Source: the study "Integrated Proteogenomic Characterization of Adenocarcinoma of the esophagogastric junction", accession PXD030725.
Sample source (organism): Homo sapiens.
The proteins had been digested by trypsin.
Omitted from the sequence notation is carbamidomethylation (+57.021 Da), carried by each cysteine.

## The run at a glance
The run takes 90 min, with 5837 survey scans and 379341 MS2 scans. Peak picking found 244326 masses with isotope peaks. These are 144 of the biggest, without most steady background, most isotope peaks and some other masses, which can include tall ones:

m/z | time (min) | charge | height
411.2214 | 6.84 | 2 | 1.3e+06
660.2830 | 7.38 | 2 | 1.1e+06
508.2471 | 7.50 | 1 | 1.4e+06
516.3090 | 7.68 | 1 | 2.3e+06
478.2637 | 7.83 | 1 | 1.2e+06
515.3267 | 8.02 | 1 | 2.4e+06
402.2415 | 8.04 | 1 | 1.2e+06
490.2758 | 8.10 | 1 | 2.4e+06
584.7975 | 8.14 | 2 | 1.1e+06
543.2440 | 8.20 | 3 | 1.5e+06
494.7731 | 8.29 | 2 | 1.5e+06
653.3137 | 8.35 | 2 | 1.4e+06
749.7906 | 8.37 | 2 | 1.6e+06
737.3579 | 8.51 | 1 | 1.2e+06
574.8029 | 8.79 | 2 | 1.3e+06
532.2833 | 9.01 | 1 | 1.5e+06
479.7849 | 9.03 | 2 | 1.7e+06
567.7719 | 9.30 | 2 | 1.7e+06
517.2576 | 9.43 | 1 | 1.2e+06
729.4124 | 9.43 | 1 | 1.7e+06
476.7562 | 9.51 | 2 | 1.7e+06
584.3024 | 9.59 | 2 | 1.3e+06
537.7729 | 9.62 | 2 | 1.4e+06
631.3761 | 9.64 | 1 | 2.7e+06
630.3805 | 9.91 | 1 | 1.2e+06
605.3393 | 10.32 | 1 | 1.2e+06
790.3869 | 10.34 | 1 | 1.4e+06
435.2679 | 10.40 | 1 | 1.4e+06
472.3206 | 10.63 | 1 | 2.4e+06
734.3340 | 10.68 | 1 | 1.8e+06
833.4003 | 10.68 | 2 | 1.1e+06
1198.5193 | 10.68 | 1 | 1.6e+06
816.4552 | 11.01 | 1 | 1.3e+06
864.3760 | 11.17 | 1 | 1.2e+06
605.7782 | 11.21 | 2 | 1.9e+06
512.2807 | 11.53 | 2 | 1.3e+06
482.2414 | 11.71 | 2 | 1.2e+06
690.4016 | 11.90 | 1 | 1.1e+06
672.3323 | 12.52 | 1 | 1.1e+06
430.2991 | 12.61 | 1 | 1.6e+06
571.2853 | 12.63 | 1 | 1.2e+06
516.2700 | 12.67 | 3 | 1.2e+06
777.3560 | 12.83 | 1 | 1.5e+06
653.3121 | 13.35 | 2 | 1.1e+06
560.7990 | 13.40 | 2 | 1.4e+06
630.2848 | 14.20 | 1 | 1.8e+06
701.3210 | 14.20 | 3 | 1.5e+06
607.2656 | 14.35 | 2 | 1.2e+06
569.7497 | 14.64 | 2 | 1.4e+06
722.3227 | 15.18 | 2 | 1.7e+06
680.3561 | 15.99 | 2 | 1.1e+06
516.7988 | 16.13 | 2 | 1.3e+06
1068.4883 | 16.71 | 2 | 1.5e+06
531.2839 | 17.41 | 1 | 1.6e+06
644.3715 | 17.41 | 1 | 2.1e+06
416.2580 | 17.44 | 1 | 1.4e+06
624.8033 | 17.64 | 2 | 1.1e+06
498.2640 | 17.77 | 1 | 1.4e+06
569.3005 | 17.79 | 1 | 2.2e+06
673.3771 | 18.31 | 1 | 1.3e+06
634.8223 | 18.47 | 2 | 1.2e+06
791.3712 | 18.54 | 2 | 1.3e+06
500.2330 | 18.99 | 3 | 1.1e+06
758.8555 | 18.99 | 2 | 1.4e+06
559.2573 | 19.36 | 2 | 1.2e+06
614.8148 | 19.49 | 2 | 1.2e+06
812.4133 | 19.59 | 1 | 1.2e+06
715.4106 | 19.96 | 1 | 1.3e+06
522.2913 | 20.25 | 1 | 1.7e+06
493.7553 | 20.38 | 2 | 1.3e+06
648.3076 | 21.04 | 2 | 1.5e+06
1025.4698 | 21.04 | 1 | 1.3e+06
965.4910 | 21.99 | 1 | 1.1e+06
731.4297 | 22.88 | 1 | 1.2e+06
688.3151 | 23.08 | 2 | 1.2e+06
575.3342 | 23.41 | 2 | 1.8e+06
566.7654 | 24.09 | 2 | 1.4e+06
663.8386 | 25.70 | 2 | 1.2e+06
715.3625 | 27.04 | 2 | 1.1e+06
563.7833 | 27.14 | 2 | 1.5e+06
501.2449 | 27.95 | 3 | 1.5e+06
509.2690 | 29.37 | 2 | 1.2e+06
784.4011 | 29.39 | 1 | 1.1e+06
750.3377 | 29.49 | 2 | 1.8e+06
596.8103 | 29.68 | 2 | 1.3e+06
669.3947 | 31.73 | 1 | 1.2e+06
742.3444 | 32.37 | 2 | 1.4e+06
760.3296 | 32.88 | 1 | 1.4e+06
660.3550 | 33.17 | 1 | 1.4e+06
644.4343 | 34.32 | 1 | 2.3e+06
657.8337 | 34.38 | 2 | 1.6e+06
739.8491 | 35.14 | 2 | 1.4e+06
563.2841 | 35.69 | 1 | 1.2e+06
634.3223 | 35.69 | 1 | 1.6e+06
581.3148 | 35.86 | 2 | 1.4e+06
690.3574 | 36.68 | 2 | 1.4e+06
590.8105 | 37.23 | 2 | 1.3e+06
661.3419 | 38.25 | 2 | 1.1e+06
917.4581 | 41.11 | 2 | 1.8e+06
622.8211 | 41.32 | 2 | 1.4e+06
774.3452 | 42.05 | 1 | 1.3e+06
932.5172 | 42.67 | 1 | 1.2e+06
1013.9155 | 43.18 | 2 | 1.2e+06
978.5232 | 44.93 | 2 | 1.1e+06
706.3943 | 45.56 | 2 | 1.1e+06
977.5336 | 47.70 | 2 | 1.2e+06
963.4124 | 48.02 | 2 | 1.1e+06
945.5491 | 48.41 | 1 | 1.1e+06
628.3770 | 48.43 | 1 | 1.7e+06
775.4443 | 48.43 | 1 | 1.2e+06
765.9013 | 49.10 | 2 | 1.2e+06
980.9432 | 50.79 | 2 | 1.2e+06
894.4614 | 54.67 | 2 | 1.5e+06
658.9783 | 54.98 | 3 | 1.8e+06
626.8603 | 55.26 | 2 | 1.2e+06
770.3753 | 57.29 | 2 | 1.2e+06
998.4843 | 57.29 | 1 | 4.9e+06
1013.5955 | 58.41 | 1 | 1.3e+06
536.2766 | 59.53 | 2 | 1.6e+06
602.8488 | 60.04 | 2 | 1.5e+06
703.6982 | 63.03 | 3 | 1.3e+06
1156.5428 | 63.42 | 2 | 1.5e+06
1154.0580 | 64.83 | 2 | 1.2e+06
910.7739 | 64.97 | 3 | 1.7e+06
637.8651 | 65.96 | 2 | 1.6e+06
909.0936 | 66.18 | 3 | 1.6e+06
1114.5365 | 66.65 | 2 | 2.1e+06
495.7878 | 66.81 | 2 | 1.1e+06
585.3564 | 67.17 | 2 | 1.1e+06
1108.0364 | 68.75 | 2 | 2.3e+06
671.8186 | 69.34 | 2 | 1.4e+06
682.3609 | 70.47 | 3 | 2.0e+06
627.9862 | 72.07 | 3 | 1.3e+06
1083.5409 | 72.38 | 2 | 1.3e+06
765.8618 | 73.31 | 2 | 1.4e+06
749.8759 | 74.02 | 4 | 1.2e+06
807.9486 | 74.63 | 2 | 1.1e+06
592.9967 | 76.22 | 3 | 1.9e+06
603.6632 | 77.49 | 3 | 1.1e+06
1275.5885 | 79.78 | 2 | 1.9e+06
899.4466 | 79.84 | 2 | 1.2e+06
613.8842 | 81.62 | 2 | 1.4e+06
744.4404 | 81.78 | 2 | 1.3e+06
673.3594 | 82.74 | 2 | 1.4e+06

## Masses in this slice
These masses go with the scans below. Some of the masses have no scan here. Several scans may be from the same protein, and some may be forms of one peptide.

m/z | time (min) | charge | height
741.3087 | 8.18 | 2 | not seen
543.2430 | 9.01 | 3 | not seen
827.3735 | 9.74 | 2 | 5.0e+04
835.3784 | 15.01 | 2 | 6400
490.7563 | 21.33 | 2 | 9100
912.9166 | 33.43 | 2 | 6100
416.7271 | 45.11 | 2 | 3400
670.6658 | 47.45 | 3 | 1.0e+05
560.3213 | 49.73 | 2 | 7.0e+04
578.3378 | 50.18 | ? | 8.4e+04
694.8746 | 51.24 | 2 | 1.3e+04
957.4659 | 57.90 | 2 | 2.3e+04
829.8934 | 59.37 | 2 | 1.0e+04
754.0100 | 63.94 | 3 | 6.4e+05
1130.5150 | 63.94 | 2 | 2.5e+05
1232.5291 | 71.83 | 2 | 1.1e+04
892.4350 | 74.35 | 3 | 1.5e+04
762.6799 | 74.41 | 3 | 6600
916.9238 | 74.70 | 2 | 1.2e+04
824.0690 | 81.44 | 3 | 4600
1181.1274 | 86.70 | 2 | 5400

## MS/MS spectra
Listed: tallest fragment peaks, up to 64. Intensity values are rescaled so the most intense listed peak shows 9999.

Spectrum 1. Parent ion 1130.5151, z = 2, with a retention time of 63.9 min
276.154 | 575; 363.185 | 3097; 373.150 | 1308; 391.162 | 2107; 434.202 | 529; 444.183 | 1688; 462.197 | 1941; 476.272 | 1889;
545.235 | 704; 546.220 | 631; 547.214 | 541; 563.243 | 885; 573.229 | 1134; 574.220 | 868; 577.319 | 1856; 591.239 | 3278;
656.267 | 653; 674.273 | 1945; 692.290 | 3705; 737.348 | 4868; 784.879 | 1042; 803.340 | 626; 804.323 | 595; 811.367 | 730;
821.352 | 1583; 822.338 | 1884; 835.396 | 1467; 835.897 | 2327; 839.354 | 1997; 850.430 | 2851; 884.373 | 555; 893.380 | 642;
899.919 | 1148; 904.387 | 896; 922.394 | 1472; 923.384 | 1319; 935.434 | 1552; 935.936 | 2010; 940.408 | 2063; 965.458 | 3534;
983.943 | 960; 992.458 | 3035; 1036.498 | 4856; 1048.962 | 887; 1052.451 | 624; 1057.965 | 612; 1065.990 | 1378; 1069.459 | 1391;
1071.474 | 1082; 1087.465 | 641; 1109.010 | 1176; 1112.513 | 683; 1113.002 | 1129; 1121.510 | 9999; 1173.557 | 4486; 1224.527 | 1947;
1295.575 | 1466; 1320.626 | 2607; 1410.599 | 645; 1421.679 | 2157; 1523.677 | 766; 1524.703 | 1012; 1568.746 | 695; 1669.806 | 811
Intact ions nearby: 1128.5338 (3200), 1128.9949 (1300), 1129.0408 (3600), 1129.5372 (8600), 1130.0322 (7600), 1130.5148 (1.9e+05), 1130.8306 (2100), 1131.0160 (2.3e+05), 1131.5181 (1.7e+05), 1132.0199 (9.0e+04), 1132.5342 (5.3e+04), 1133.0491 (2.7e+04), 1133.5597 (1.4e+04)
Peak assignments: y2 at 276.154 | y3 at 363.185 | b3-H2O at 373.150 | b3 at 391.162 | a4 at 434.202 | b4-H2O at 444.183 | b4 at 462.197 | y4 at 476.272 | a5 at 563.243 | b5-H2O at 573.229 | b5-NH3 at 574.220 | y5 at 577.319 | b5 at 591.239 | b6-H2O at 674.273 | b6 at 692.290 | y6 at 737.348 | y13^2+ at 784.879 | b7-H2O at 821.352 | b7-NH3 at 822.338 | y14^2+ at 835.396 | y14^2+ isotope at 835.897 | b7 at 839.354 | y7 at 850.430 | b15-NH3^2+ at 884.373 | y15^2+ at 899.919 | b8-H2O at 922.394 | b8-NH3 at 923.384 | y16^2+ at 935.434 | y16^2+ isotope at 935.936 | b8 at 940.408 | y8 at 965.458 | b17-H2O^2+ at 983.943 | y17^2+ at 992.458 | y9 at 1036.498 | b18-NH3^2+ at 1048.962 | y18^2+ at 1065.990 | b9-H2O at 1069.459 | b9 at 1087.465 | parent-H2O^2+ at 1121.510 | y10 at 1173.557 | b10 at 1224.527 | b11 at 1295.575 | y11 at 1320.626 | b12 at 1410.599 | y12 at 1421.679 | b13 at 1523.677 | y13 at 1568.746 | y14 at 1669.806
Ranking:
1. EFNAETFTFHADICTLSEK: 99%

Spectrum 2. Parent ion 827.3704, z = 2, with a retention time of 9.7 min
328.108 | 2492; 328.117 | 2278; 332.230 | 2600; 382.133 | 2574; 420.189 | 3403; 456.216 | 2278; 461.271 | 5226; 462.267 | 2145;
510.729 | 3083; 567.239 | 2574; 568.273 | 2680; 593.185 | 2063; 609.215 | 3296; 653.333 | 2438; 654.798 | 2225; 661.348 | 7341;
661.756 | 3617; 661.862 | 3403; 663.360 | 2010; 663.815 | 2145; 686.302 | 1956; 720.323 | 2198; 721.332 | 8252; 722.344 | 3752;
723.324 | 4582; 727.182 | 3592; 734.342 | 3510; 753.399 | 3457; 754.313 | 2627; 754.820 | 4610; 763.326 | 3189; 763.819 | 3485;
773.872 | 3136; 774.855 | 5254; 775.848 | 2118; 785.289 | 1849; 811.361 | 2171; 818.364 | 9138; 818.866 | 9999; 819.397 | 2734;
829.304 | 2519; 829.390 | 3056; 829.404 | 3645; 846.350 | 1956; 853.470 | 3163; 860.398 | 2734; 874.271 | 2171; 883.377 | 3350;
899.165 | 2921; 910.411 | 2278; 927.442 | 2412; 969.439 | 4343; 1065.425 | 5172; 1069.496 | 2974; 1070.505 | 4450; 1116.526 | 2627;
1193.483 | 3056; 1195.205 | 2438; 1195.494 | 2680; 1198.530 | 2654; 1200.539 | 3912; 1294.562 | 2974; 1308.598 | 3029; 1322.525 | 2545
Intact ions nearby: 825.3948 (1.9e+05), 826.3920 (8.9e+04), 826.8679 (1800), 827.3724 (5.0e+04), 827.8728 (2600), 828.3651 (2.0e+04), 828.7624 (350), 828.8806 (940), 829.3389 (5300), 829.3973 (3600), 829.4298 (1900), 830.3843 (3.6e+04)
Peak assignments: b3 at 328.117 | y3 at 332.230 | b4 at 456.216 | y4 at 461.271 | b5-H2O at 567.239 | y6 at 661.348 | b11^2+ at 661.756 | y11^2+ at 663.815 | b6 at 686.302 | y12^2+ at 721.332 | b13^2+ at 754.313 | b13^2+ isotope at 754.820 | parent-H2O^2+ at 818.364 | parent-NH3^2+ at 818.866 | b7-NH3 at 829.304 | y9 at 1069.496 | b10 at 1193.483 | y10 at 1198.530 | b11 at 1322.525
Ranking:
1. (+26)-ADDKETCFAEEGKK: 65%

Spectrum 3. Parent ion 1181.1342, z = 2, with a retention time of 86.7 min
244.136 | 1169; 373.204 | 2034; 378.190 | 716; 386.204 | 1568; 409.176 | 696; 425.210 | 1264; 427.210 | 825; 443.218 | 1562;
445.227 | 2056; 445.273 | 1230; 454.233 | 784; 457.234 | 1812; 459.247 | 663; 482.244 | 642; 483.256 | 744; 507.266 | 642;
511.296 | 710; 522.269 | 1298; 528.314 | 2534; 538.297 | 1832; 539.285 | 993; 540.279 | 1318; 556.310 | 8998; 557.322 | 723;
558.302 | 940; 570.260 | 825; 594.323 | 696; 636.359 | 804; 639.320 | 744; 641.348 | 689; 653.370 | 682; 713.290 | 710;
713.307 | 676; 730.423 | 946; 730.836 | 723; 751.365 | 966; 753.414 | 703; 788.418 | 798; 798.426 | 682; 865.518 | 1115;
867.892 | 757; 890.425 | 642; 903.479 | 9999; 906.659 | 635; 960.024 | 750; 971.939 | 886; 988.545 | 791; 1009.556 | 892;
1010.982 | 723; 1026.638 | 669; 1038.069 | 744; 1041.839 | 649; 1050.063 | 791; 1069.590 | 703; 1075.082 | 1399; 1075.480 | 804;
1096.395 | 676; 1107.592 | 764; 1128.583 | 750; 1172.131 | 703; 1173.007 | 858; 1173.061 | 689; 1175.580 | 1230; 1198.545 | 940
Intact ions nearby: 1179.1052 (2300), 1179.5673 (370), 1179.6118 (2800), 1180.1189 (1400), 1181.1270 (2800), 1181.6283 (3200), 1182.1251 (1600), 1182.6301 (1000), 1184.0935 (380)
Peak assignments: y3 at 373.204 | b4 at 386.204 | b5-H2O at 425.210 | b5 at 443.218 | internal-LQDP at 454.233 | a6 at 528.314 | b6-H2O at 538.297 | b6-NH3 at 539.285 | b6 at 556.310 | b7 at 653.370 | y6 at 730.423 | y15^2+ at 903.479 | y16^2+ at 960.024 | y17^2+ at 988.545 | y18^2+ at 1038.069 | y9 at 1069.590 | parent-H2O^2+ at 1172.131
Ranking:
1. SQAVGLPPWLQDPELMLLPEK: 85%

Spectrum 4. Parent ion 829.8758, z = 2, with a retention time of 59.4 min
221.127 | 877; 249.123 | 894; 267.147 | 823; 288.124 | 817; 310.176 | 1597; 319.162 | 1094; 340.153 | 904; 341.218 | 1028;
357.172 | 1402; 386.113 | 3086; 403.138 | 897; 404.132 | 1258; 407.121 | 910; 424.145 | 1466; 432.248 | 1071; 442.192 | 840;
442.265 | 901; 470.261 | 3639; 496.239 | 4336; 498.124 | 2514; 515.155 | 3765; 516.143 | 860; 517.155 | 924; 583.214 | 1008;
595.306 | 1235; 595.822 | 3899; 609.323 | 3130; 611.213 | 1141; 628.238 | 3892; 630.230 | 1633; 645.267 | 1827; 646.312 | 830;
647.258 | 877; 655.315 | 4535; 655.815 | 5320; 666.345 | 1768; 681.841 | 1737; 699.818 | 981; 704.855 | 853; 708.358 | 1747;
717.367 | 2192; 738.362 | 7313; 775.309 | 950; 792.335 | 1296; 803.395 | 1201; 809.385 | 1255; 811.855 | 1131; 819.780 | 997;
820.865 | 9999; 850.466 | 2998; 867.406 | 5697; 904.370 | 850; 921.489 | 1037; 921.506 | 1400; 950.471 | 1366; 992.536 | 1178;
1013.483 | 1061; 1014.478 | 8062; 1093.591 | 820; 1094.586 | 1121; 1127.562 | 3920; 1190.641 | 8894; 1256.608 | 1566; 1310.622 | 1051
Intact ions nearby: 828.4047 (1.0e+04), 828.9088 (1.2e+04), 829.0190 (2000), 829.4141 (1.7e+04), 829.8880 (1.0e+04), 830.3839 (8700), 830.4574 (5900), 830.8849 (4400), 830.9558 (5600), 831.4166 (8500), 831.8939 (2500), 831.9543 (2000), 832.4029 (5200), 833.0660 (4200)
Peak assignments: y2 at 310.176 | b3-NH3 at 386.113 | b3 at 403.138 | y4 at 496.239 | b4-NH3 at 515.155 | y5 at 609.323 | b5-NH3 at 628.238 | b5 at 645.267 | y11-H2O^2+ at 699.818 | y6 at 738.362 | b6-NH3 at 775.309 | b6 at 792.335 | parent-H2O^2+ at 820.865 | y7 at 867.406 | y8 at 1014.478 | y9 at 1127.562 | y10 at 1256.608
Ranking:
1. QNCELFEQ(deam)LGEYK: 99%

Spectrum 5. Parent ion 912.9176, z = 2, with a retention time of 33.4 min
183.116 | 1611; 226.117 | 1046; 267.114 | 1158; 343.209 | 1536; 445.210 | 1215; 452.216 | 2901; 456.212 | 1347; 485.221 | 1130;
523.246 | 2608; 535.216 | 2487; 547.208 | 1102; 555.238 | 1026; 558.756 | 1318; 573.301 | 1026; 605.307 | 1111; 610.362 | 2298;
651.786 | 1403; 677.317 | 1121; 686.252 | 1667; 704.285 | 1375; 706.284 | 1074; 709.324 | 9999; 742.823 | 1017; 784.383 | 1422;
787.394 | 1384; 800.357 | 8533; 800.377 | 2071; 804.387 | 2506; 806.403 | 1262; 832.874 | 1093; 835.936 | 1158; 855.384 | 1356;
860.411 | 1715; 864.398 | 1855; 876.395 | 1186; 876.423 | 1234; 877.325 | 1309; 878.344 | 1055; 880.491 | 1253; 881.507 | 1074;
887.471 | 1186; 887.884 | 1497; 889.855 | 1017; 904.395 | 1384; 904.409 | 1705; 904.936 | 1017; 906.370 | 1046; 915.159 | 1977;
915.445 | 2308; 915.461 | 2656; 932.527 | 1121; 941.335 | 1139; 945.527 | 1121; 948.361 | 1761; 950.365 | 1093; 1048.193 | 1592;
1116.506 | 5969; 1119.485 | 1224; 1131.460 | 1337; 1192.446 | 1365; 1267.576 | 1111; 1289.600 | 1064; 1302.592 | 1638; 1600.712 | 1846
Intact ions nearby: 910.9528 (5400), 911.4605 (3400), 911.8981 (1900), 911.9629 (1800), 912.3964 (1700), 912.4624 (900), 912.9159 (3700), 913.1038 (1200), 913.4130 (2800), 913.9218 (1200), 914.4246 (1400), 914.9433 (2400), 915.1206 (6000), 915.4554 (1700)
Peak assignments: b2 at 226.117 | y3 at 343.209 | b4 at 452.216 | b5 at 523.246 | y11^2+ at 558.756 | y5 at 573.301 | y12^2+ at 651.786 | b6 at 709.324 | y14-H2O^2+ at 742.823 | y15^2+ at 800.357 | y16-H2O^2+ at 855.384 | y16^2+ at 864.398 | parent-NH3^2+ at 904.409 | y11 at 1116.506 | y12 at 1302.592
Ranking:
1. PQPEAWPGASCAETPAR: 85%

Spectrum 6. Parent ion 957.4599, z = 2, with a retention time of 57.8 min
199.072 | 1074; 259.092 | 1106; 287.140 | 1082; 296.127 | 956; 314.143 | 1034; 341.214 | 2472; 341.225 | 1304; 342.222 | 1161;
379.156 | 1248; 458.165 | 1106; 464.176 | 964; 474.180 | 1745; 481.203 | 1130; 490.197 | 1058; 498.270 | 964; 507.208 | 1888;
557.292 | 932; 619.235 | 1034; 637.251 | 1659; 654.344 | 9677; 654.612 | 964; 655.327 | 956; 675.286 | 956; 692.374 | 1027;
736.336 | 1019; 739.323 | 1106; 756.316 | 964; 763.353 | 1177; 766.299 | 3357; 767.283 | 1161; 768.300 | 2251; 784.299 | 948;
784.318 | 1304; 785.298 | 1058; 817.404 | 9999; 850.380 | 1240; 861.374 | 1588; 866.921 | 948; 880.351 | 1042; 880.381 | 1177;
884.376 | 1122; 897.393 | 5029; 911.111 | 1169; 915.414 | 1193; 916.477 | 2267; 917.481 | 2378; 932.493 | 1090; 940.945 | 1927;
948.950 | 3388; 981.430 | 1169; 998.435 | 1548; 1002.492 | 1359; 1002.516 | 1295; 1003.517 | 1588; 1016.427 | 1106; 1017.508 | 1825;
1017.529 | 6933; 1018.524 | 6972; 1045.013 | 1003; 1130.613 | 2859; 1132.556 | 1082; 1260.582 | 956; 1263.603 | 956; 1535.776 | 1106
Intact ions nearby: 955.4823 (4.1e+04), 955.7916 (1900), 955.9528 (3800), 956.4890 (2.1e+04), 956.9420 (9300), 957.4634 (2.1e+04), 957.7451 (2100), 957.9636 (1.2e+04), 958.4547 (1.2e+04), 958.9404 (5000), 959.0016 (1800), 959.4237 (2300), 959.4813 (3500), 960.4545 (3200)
Peak assignments: internal-EE at 259.092 | y3 at 341.214 | b3 at 379.156 | internal-NTEE at 474.180 | b4-H2O at 490.197 | internal-TEEF at 507.208 | y5 at 557.292 | b5-H2O at 619.235 | b5 at 637.251 | y6 at 654.344 | a6 at 756.316 | b6-H2O at 766.299 | b6-NH3 at 767.283 | b6 at 784.318 | y7 at 817.404 | y15-H2O^2+ at 866.921 | b7-NH3 at 880.381 | b7 at 897.393 | y8 at 916.477 | y8 isotope at 917.481 | parent-NH3^2+ at 948.950 | b8-NH3 at 981.430 | b8 at 998.435 | y9 at 1017.529 | y9 isotope at 1018.524 | y10 at 1130.613 | b10 at 1260.582 | y13 at 1535.776
Ranking:
1. YNTEEFITVYPTDPPK: 99%

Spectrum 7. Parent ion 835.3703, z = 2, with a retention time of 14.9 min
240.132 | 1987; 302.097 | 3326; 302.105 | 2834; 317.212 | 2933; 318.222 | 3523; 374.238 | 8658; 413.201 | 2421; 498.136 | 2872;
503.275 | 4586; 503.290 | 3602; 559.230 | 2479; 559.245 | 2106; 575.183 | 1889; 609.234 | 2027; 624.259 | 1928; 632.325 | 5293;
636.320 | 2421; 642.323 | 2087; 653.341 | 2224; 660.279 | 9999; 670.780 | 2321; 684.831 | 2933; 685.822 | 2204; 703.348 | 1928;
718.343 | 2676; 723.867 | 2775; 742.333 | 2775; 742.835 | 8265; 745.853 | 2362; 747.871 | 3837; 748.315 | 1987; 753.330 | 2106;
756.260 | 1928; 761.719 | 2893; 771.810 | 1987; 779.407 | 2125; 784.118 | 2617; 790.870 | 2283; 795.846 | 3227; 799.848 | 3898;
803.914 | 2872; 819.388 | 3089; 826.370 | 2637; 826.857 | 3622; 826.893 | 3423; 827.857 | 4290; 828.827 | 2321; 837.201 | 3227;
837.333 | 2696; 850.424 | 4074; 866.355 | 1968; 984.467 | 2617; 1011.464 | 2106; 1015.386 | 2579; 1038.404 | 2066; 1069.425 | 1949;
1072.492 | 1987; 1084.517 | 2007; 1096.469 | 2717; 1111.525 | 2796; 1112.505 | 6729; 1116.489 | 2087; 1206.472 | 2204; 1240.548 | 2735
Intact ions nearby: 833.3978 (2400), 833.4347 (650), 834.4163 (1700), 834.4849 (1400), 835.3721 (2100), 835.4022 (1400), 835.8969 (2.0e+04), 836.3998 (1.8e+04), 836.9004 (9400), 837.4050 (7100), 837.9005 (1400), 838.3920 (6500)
Peak assignments: b3 at 302.097 | y2 at 317.212 | y3 at 374.238 | y4 at 503.290 | b5 at 559.230 | y5 at 632.325 | b6 at 660.279 | y11^2+ at 684.831 | y6 at 703.348 | y12^2+ at 742.333 | y13^2+ at 799.848 | parent-H2O^2+ at 826.370 | parent-NH3^2+ at 826.857 | y7 at 850.424 | b9 at 1038.404 | y9 at 1111.525 | y10 at 1240.548
Ranking:
1. ADDKETCFAEEGK(ac)K: 55%
2. ADDKETCFAEEGKK(ac): 30%

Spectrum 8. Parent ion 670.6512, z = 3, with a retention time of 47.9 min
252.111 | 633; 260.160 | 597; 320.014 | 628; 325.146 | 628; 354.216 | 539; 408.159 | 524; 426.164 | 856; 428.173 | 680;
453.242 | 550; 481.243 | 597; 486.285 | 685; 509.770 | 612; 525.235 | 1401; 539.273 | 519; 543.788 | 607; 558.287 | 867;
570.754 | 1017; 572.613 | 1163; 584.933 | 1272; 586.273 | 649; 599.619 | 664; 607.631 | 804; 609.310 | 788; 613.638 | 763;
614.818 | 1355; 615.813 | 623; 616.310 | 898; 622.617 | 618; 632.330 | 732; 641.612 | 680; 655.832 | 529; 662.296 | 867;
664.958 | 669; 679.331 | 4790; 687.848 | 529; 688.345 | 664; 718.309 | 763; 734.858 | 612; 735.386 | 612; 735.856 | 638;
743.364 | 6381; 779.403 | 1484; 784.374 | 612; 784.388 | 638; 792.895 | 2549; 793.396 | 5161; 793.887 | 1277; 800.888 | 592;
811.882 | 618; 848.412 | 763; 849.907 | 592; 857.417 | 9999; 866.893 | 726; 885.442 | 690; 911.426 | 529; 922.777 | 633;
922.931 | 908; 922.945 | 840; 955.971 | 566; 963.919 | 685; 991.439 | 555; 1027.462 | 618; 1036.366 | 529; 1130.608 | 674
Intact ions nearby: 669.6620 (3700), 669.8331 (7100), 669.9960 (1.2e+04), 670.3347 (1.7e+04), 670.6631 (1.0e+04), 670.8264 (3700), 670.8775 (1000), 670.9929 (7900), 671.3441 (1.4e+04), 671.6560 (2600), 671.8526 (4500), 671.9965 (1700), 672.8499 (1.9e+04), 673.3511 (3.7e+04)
Peak assignments: b2 at 252.111 | y3-H2O at 408.159 | y3 at 426.164 | y4 at 525.235 | b12^2+ at 614.818 | b13^2+ at 679.331 | b6-H2O at 688.345 | b14-NH3^2+ at 734.858 | b14^2+ at 743.364 | b15-NH3^2+ at 784.388 | b15^2+ at 792.895 | b16-H2O^2+ at 848.412 | b16^2+ at 857.417 | b17^2+ at 922.945 | y9-H2O at 991.439
Ranking:
1. NHLNQVGHTGGLEQVEMF: 90%

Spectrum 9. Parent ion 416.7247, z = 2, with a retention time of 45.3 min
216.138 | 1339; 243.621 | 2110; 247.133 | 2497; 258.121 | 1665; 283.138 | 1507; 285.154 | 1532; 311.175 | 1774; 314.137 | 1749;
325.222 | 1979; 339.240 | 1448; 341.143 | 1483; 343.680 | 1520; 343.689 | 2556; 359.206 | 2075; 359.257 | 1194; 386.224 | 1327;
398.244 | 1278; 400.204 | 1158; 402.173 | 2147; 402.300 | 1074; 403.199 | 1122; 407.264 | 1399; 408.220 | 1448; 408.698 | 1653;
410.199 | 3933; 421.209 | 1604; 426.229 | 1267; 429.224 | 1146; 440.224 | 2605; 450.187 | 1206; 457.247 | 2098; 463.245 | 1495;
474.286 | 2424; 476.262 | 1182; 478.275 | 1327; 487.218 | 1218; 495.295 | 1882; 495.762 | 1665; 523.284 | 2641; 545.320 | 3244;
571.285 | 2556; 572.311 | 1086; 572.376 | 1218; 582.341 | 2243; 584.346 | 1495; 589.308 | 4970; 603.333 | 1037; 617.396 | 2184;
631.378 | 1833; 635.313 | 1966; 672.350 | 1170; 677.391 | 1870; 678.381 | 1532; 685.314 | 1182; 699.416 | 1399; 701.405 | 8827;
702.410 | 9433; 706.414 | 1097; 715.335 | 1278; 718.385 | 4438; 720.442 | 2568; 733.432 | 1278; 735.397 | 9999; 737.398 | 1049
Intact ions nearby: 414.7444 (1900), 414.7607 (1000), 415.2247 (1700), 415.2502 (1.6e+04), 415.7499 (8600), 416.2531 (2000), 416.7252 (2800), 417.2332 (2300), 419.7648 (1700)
Peak assignments: no assignments
Ranking: unassigned

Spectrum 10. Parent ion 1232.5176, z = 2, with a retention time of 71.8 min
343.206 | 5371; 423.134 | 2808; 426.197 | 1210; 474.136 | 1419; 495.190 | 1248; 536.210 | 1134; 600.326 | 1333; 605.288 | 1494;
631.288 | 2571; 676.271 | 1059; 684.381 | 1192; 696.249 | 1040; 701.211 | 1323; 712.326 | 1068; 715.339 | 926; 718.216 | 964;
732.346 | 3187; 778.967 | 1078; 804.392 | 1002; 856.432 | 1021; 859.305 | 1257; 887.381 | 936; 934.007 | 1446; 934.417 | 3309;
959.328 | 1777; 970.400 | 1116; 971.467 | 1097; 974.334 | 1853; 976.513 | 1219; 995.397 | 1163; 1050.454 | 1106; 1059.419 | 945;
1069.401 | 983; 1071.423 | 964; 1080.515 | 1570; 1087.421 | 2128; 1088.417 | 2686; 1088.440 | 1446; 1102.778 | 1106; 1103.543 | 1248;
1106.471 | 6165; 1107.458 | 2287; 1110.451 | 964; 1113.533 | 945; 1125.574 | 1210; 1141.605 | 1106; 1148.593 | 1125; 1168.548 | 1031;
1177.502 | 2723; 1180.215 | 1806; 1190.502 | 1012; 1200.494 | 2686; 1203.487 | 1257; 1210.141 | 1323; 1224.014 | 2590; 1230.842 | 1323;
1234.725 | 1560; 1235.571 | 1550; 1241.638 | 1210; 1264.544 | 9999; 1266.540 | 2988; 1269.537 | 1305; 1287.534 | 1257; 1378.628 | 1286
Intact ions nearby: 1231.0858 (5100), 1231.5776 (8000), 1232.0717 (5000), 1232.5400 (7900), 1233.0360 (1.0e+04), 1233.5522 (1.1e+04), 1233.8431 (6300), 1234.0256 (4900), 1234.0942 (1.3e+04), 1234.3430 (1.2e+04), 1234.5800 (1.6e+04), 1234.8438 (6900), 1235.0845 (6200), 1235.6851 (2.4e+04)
Peak assignments: y3 at 343.206 | internal-CDF at 423.134 | b4 at 536.210 | y5 at 631.288 | b5 at 696.249 | y6 at 732.346 | b6 at 859.305 | y8 at 934.417 | b7 at 974.334 | a8 at 1059.419 | b8-H2O at 1069.401 | b8 at 1087.421 | b8 isotope at 1088.417 | y10-H2O at 1088.440 | y10 at 1106.471 | y11 at 1177.502 | b9 at 1200.494 | parent-NH3^2+ at 1224.014 | y12 at 1264.544 | b10-H2O at 1269.537 | b10 at 1287.534
Ranking:
1. ICDFCYDLLSAGDMATCQPAR: 99%

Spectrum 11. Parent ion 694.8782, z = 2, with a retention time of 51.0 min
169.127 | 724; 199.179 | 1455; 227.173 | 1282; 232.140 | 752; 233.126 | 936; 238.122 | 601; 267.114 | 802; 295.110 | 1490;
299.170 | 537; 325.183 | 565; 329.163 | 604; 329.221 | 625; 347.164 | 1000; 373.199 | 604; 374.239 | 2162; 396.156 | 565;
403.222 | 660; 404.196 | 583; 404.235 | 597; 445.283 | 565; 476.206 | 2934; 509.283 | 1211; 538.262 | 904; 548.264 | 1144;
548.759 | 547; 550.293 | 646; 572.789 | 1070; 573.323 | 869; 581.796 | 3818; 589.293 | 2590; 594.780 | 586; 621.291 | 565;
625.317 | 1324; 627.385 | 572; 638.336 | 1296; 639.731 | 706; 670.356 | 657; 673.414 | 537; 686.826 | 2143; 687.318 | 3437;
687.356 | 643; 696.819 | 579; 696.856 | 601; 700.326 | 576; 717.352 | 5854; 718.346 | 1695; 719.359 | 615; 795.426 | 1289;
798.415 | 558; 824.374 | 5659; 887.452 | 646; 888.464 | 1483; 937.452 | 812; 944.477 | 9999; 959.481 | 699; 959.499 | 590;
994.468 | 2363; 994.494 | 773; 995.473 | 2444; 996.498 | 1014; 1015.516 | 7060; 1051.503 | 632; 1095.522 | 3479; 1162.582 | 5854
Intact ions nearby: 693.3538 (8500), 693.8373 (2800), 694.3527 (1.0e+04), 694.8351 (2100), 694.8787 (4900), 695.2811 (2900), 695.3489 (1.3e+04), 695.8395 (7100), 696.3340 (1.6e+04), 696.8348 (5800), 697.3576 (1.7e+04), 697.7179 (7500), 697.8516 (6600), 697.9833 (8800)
Peak assignments: a2 at 199.179 | b2 at 227.173 | y2 at 232.140 | internal-K(ac)Q at 299.170 | y3 at 347.164 | b3 at 374.239 | b4 at 445.283 | y4 at 476.206 | y10-H2O^2+ at 572.789 | y10^2+ at 581.796 | y5 at 589.293 | y11^2+ at 638.336 | y6-NH3 at 700.326 | y6 at 717.352 | y7 at 887.452 | y8 at 944.477 | y9 at 1015.516 | y10 at 1162.582
Ranking:
1. LIFAGK(ac)QLEDGR: 90%

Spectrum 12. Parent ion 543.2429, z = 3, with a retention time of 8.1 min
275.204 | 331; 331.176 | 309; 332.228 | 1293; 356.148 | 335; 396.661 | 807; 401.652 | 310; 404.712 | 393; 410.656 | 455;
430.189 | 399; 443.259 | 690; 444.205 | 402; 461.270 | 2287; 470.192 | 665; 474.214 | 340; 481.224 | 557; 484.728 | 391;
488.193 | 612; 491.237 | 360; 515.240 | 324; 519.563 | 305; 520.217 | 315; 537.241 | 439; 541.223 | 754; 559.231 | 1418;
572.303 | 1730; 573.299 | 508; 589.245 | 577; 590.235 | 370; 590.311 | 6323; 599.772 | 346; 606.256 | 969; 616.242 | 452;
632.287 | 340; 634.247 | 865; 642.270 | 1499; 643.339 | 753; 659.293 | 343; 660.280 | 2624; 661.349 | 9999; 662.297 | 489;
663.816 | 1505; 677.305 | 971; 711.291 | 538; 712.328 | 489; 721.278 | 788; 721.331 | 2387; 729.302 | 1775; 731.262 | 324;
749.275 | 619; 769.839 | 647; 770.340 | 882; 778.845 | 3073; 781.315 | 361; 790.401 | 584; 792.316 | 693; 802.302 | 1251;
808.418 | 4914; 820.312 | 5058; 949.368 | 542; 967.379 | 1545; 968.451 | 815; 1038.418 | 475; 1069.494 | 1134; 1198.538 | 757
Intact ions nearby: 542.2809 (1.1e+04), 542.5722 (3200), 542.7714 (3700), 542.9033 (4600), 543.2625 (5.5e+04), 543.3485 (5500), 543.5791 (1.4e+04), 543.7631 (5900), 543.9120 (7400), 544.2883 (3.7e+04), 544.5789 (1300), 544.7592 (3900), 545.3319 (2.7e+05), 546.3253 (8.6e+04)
Peak assignments: y2 at 275.204 | y6^2+ at 331.176 | y3 at 332.228 | b7-H2O^2+ at 401.652 | y7^2+ at 404.712 | b7^2+ at 410.656 | b4 at 430.189 | y4-H2O at 443.259 | internal-EEGK at 444.205 | y4 at 461.270 | internal-DKET at 474.214 | y12^3+ at 481.224 | y8^2+ at 484.728 | internal-DDKE at 488.193 | y13^3+ at 519.563 | parent-H2O^3+ at 537.241 | b5-H2O at 541.223 | b5 at 559.231 | y5-H2O at 572.303 | y5 at 590.311 | y10^2+ at 599.772 | a6 at 632.287 | b6-H2O at 642.270 | y6-H2O at 643.339 | b6 at 660.280 | y6 at 661.349 | y11^2+ at 663.816 | y12-H2O^2+ at 712.328 | y12^2+ at 721.331 | y13-H2O^2+ at 769.839 | y13-NH3^2+ at 770.340 | y13^2+ at 778.845 | y7-H2O at 790.401 | a7 at 792.316 | b7-H2O at 802.302 | y7 at 808.418 | b7 at 820.312 | b8-H2O at 949.368 | b8 at 967.379 | y8 at 968.451 | b9 at 1038.418 | y9 at 1069.494 | y10 at 1198.538
Ranking:
1. ADDKETCFAEEGKK: 99%

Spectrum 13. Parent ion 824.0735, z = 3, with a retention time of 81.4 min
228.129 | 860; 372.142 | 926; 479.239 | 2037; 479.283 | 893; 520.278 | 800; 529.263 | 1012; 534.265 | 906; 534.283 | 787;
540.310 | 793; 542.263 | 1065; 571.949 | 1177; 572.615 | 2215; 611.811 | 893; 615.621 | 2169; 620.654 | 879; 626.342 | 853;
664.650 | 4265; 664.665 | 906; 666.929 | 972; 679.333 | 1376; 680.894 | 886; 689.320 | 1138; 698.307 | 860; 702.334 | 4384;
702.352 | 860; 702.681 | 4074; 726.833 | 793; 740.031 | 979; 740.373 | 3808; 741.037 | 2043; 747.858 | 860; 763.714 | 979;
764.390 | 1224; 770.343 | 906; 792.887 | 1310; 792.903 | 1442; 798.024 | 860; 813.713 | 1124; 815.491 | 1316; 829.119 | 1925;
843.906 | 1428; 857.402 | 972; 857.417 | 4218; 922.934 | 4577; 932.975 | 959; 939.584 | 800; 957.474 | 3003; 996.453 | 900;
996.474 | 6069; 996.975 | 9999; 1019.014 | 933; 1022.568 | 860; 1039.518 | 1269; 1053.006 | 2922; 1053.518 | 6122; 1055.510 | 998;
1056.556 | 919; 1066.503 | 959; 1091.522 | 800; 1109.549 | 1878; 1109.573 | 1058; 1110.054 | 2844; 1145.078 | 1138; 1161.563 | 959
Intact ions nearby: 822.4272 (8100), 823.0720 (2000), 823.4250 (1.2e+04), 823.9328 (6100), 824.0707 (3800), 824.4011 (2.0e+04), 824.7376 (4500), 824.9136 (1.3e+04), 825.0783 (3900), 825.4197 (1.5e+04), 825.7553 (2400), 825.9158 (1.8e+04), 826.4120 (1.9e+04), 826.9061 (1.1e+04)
Relative to scan 8, the neutral mass is about 460.27 Da heavier. Shared peaks include scan 8's b13^2+, b15^2+, b16^2+ and b17^2+.
Peak assignments: b4 at 479.239 | y4 at 479.283 | b13^2+ at 679.333 | y19^3+ at 702.681 | y20^3+ at 740.373 | b15^2+ at 792.903 | b16^2+ at 857.417 | b17^2+ at 922.934 | b18^2+ at 996.474 | b18^2+ isotope at 996.975 | b19^2+ at 1053.006 | y19^2+ at 1053.518 | b20^2+ at 1109.549 | y20^2+ at 1110.054 | b21^2+ at 1145.078
Ranking:
1. NHLNQVGHTGGLEQVEMFLLAY: 99%

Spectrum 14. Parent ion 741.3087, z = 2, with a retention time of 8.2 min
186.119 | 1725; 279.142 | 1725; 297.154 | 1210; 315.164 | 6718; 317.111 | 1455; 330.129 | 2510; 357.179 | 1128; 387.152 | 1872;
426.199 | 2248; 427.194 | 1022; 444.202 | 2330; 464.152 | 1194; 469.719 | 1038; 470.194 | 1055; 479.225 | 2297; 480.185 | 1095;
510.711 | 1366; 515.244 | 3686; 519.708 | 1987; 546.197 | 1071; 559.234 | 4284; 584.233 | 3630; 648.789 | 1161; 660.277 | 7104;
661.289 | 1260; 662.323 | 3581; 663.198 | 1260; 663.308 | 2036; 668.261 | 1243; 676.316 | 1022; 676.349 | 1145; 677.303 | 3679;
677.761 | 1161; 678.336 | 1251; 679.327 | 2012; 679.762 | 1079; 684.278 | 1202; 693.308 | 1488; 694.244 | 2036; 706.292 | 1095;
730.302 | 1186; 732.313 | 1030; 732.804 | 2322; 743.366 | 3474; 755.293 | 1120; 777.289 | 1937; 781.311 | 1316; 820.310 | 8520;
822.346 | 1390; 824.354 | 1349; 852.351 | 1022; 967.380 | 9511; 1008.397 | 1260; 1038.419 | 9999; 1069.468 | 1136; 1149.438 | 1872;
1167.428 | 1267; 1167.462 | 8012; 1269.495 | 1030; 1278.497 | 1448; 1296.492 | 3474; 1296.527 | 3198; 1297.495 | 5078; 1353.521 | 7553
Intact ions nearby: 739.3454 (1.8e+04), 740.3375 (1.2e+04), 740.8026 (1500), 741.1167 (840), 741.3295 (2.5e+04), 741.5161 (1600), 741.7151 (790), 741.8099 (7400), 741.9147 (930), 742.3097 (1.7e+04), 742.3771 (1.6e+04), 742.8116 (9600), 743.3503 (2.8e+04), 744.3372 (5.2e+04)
Peak assignments: no assignments
Ranking: not identified

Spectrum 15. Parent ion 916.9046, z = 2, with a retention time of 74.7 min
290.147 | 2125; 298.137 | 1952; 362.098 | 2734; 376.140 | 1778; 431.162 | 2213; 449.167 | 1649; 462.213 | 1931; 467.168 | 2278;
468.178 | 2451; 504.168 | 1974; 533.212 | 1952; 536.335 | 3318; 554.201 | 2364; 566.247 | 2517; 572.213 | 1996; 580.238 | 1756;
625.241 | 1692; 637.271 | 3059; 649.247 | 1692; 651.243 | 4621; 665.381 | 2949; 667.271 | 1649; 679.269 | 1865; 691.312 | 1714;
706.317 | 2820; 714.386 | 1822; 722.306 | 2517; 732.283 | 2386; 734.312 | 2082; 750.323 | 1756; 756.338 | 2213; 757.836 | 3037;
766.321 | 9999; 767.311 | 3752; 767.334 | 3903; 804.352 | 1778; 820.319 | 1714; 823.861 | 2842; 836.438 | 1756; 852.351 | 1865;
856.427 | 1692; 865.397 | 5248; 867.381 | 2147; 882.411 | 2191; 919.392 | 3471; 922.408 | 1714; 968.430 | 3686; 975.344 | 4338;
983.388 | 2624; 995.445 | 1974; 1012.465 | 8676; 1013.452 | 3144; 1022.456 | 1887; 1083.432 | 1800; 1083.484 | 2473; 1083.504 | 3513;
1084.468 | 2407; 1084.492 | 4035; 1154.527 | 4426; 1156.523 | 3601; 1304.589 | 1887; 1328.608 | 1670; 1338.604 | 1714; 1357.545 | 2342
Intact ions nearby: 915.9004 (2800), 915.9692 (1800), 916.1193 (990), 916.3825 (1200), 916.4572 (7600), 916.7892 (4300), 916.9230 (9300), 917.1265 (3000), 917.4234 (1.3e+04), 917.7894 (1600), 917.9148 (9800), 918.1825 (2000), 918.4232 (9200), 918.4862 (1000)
Peak assignments: y3-H2O at 449.167 | y3 at 467.168 | y4 at 637.271 | b6 at 679.269 | b7 at 750.323 | y5 at 766.321 | y6 at 865.397 | b9 at 968.430 | y7-NH3 at 995.445 | y7 at 1012.465 | y8 at 1083.504 | y9 at 1154.527
Ranking:
1. AVMDDFAAFVEK(ac)CCK: 80%
2. AVMDDFAAFVEKCCK(ac): 10%

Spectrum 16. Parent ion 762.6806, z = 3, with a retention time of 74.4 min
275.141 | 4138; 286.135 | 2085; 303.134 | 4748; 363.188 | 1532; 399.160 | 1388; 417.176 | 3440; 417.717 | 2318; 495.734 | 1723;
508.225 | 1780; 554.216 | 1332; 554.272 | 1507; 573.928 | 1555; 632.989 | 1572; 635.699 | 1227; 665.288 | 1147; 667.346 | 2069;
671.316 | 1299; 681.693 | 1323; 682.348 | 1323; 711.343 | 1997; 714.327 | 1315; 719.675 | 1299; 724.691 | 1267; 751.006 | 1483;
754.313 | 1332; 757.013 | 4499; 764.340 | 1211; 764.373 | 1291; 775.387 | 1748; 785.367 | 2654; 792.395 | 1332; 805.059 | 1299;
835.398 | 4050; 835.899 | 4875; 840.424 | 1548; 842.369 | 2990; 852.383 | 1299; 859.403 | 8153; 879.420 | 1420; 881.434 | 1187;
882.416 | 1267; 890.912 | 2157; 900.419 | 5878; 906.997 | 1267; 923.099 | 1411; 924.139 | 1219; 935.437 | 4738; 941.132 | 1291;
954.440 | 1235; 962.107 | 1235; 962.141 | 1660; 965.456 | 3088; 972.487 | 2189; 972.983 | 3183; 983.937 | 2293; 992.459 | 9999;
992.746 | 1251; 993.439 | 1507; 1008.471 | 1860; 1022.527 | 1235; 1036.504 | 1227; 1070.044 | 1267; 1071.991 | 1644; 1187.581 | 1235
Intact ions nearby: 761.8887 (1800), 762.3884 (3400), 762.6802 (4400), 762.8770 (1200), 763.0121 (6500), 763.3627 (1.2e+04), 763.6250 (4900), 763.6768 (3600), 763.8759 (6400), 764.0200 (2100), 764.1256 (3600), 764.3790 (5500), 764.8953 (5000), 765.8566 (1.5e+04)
Peak assignments: a2 at 275.141 | b2 at 303.134 | y3 at 363.188 | b3-H2O at 399.160 | b3 at 417.176 | y12^2+ at 711.343 | parent-NH3^3+ at 757.013 | y14^2+ at 835.398 | y14^2+ isotope at 835.899 | y15-H2O^2+ at 890.912 | y16^2+ at 935.437 | y8 at 965.456 | y17-NH3^2+ at 983.937 | y17^2+ at 992.459 | y9 at 1036.504
Ranking:
1. (+26)-EFNAETFTFHADICTLSEK: 40%

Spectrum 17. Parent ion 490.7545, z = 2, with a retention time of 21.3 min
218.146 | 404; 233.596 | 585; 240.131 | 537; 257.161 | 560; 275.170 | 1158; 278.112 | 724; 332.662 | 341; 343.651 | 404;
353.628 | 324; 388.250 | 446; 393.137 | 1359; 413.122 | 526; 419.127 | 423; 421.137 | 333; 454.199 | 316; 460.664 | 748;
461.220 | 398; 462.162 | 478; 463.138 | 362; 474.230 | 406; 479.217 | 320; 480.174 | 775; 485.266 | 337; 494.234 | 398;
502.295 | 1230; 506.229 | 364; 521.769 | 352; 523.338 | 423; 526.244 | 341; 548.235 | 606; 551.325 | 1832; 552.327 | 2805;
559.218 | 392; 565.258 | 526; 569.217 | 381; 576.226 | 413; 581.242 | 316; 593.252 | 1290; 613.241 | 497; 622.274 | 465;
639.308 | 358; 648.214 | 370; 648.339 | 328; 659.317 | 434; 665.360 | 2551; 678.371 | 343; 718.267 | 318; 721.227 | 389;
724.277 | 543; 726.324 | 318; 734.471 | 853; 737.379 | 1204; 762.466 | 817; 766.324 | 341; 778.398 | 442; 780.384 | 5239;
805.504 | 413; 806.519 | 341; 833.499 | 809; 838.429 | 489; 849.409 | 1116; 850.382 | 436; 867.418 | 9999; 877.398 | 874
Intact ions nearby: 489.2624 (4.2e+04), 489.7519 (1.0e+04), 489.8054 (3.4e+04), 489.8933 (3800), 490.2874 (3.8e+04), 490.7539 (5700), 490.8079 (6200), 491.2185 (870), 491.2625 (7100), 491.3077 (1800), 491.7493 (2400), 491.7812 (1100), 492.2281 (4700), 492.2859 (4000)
Peak assignments: y2-H2O at 257.161 | y2 at 275.170 | internal-YN at 278.112 | y3 at 388.250 | internal-DYN at 393.137 | b4 at 479.217 | y4-NH3 at 485.266 | y4 at 502.295 | a5 at 565.258 | b5-NH3 at 576.226 | b5 at 593.252 | y5-NH3 at 648.339 | y5 at 665.360 | y6 at 780.384 | y7-H2O at 849.409 | y7-NH3 at 850.382 | y7 at 867.418
Ranking:
1. LSDYNIQK: 99%

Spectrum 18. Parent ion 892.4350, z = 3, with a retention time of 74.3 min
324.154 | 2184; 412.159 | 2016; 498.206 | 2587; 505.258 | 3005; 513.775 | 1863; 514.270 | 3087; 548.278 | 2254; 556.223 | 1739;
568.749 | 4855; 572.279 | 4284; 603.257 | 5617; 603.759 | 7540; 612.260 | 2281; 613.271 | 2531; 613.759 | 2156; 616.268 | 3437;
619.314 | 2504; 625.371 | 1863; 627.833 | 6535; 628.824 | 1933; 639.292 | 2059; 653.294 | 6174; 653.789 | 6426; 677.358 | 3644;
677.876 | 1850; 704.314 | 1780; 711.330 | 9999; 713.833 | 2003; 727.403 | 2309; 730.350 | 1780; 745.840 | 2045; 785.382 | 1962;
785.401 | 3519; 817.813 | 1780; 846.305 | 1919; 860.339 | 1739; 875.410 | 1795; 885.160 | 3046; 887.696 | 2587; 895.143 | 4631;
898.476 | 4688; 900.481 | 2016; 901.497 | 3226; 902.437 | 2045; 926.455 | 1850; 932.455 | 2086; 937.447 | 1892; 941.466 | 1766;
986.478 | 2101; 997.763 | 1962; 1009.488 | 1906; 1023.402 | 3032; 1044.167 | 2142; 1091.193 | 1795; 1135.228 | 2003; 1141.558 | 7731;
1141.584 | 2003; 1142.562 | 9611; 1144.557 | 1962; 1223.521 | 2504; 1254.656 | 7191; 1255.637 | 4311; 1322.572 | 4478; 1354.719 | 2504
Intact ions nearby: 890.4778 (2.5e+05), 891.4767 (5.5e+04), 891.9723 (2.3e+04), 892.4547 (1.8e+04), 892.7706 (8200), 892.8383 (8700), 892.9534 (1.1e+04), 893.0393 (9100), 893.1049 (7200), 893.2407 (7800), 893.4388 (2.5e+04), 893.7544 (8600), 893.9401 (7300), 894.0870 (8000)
Peak assignments: y8-NH3^2+ at 505.258 | y8^2+ at 513.775 | b9^2+ at 568.749 | b10-H2O^2+ at 603.257 | b10-NH3^2+ at 603.759 | b10^2+ at 612.260 | b5 at 616.268 | y10-NH3^2+ at 619.314 | y5 at 625.371 | y10^2+ at 627.833 | b11-NH3^2+ at 653.294 | y11^2+ at 677.358 | b12^2+ at 711.330 | y6 at 785.401 | b7 at 860.339 | y7 at 898.476 | b16-NH3^2+ at 937.447 | b8 at 1023.402 | y9 at 1141.558 | y9 isotope at 1142.562 | b10 at 1223.521 | y10 at 1254.656 | b11 at 1322.572
Ranking:
1. RMPCAEDYLSVVLN(deam)QLCVLHEK: 75%
2. RMPCAEDYLSVVLNQ(deam)LCVLHEK: 25%

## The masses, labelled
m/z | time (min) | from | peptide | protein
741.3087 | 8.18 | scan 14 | unlabelled | -
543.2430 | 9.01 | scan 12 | ADDKETCFAEEGKK | ALB
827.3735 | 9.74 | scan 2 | (+26)-ADDKETCFAEEGKK (uncertain) | ALB, if the peptide is right
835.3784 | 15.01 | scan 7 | ADDKETCFAEEGK(ac)K (site uncertain) | ALB
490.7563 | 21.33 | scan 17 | LSDYNIQK | RPS27A (or a close relative)
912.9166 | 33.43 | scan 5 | PQPEAWPGASCAETPAR | OTULIN
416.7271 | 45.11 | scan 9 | unlabelled | -
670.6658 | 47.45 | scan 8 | NHLNQVGHTGGLEQVEMF | OTULIN
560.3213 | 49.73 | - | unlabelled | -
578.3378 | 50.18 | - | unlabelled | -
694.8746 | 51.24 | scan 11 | LIFAGK(ac)QLEDGR | RPS27A (or a close relative)
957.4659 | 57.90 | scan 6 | YNTEEFITVYPTDPPK | OTULIN
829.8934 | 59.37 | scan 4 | QNCELFEQ(deam)LGEYK | ALB
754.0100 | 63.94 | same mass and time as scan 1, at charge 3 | EFNAETFTFHADICTLSEK | ALB
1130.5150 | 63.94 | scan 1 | EFNAETFTFHADICTLSEK | ALB
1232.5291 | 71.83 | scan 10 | ICDFCYDLLSAGDMATCQPAR | PLEKHF2
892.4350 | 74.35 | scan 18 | RMPCAEDYLSVVLN(deam)QLCVLHEK (site uncertain) | ALB
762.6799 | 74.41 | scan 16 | (+26)-EFNAETFTFHADICTLSEK (only a guess) | ALB, if the peptide is right
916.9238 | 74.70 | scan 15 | AVMDDFAAFVEK(ac)CCK (site uncertain) | ALB
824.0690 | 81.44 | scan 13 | NHLNQVGHTGGLEQVEMFLLAY | OTULIN
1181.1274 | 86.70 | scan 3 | SQAVGLPPWLQDPELMLLPEK | OTULIN

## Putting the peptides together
- Scans 1, 4, 7, 12, 15 and 18: 5 peptides of Albumin (ALB, P02768). These scans cover residues 414-426, 469-490, 525-543 and 570-598 of its 609 residues. Scans 2 and 16 may belong here too.
- Scans 3, 5, 6, 8 and 13: 5 peptides of Ubiquitin thioesterase otulin (OTULIN, Q96BN8). These scans cover residues 7-23, 140-160, 275-296 and 310-325 of its 352 residues.
- Scans 11 and 17: 2 peptides of Ubiquitin-ribosomal protein eS31 fusion protein (RPS27A, P62979). These scans cover residues 43-54 and 56-63 of its 156 residues. Each could also come from a close relative.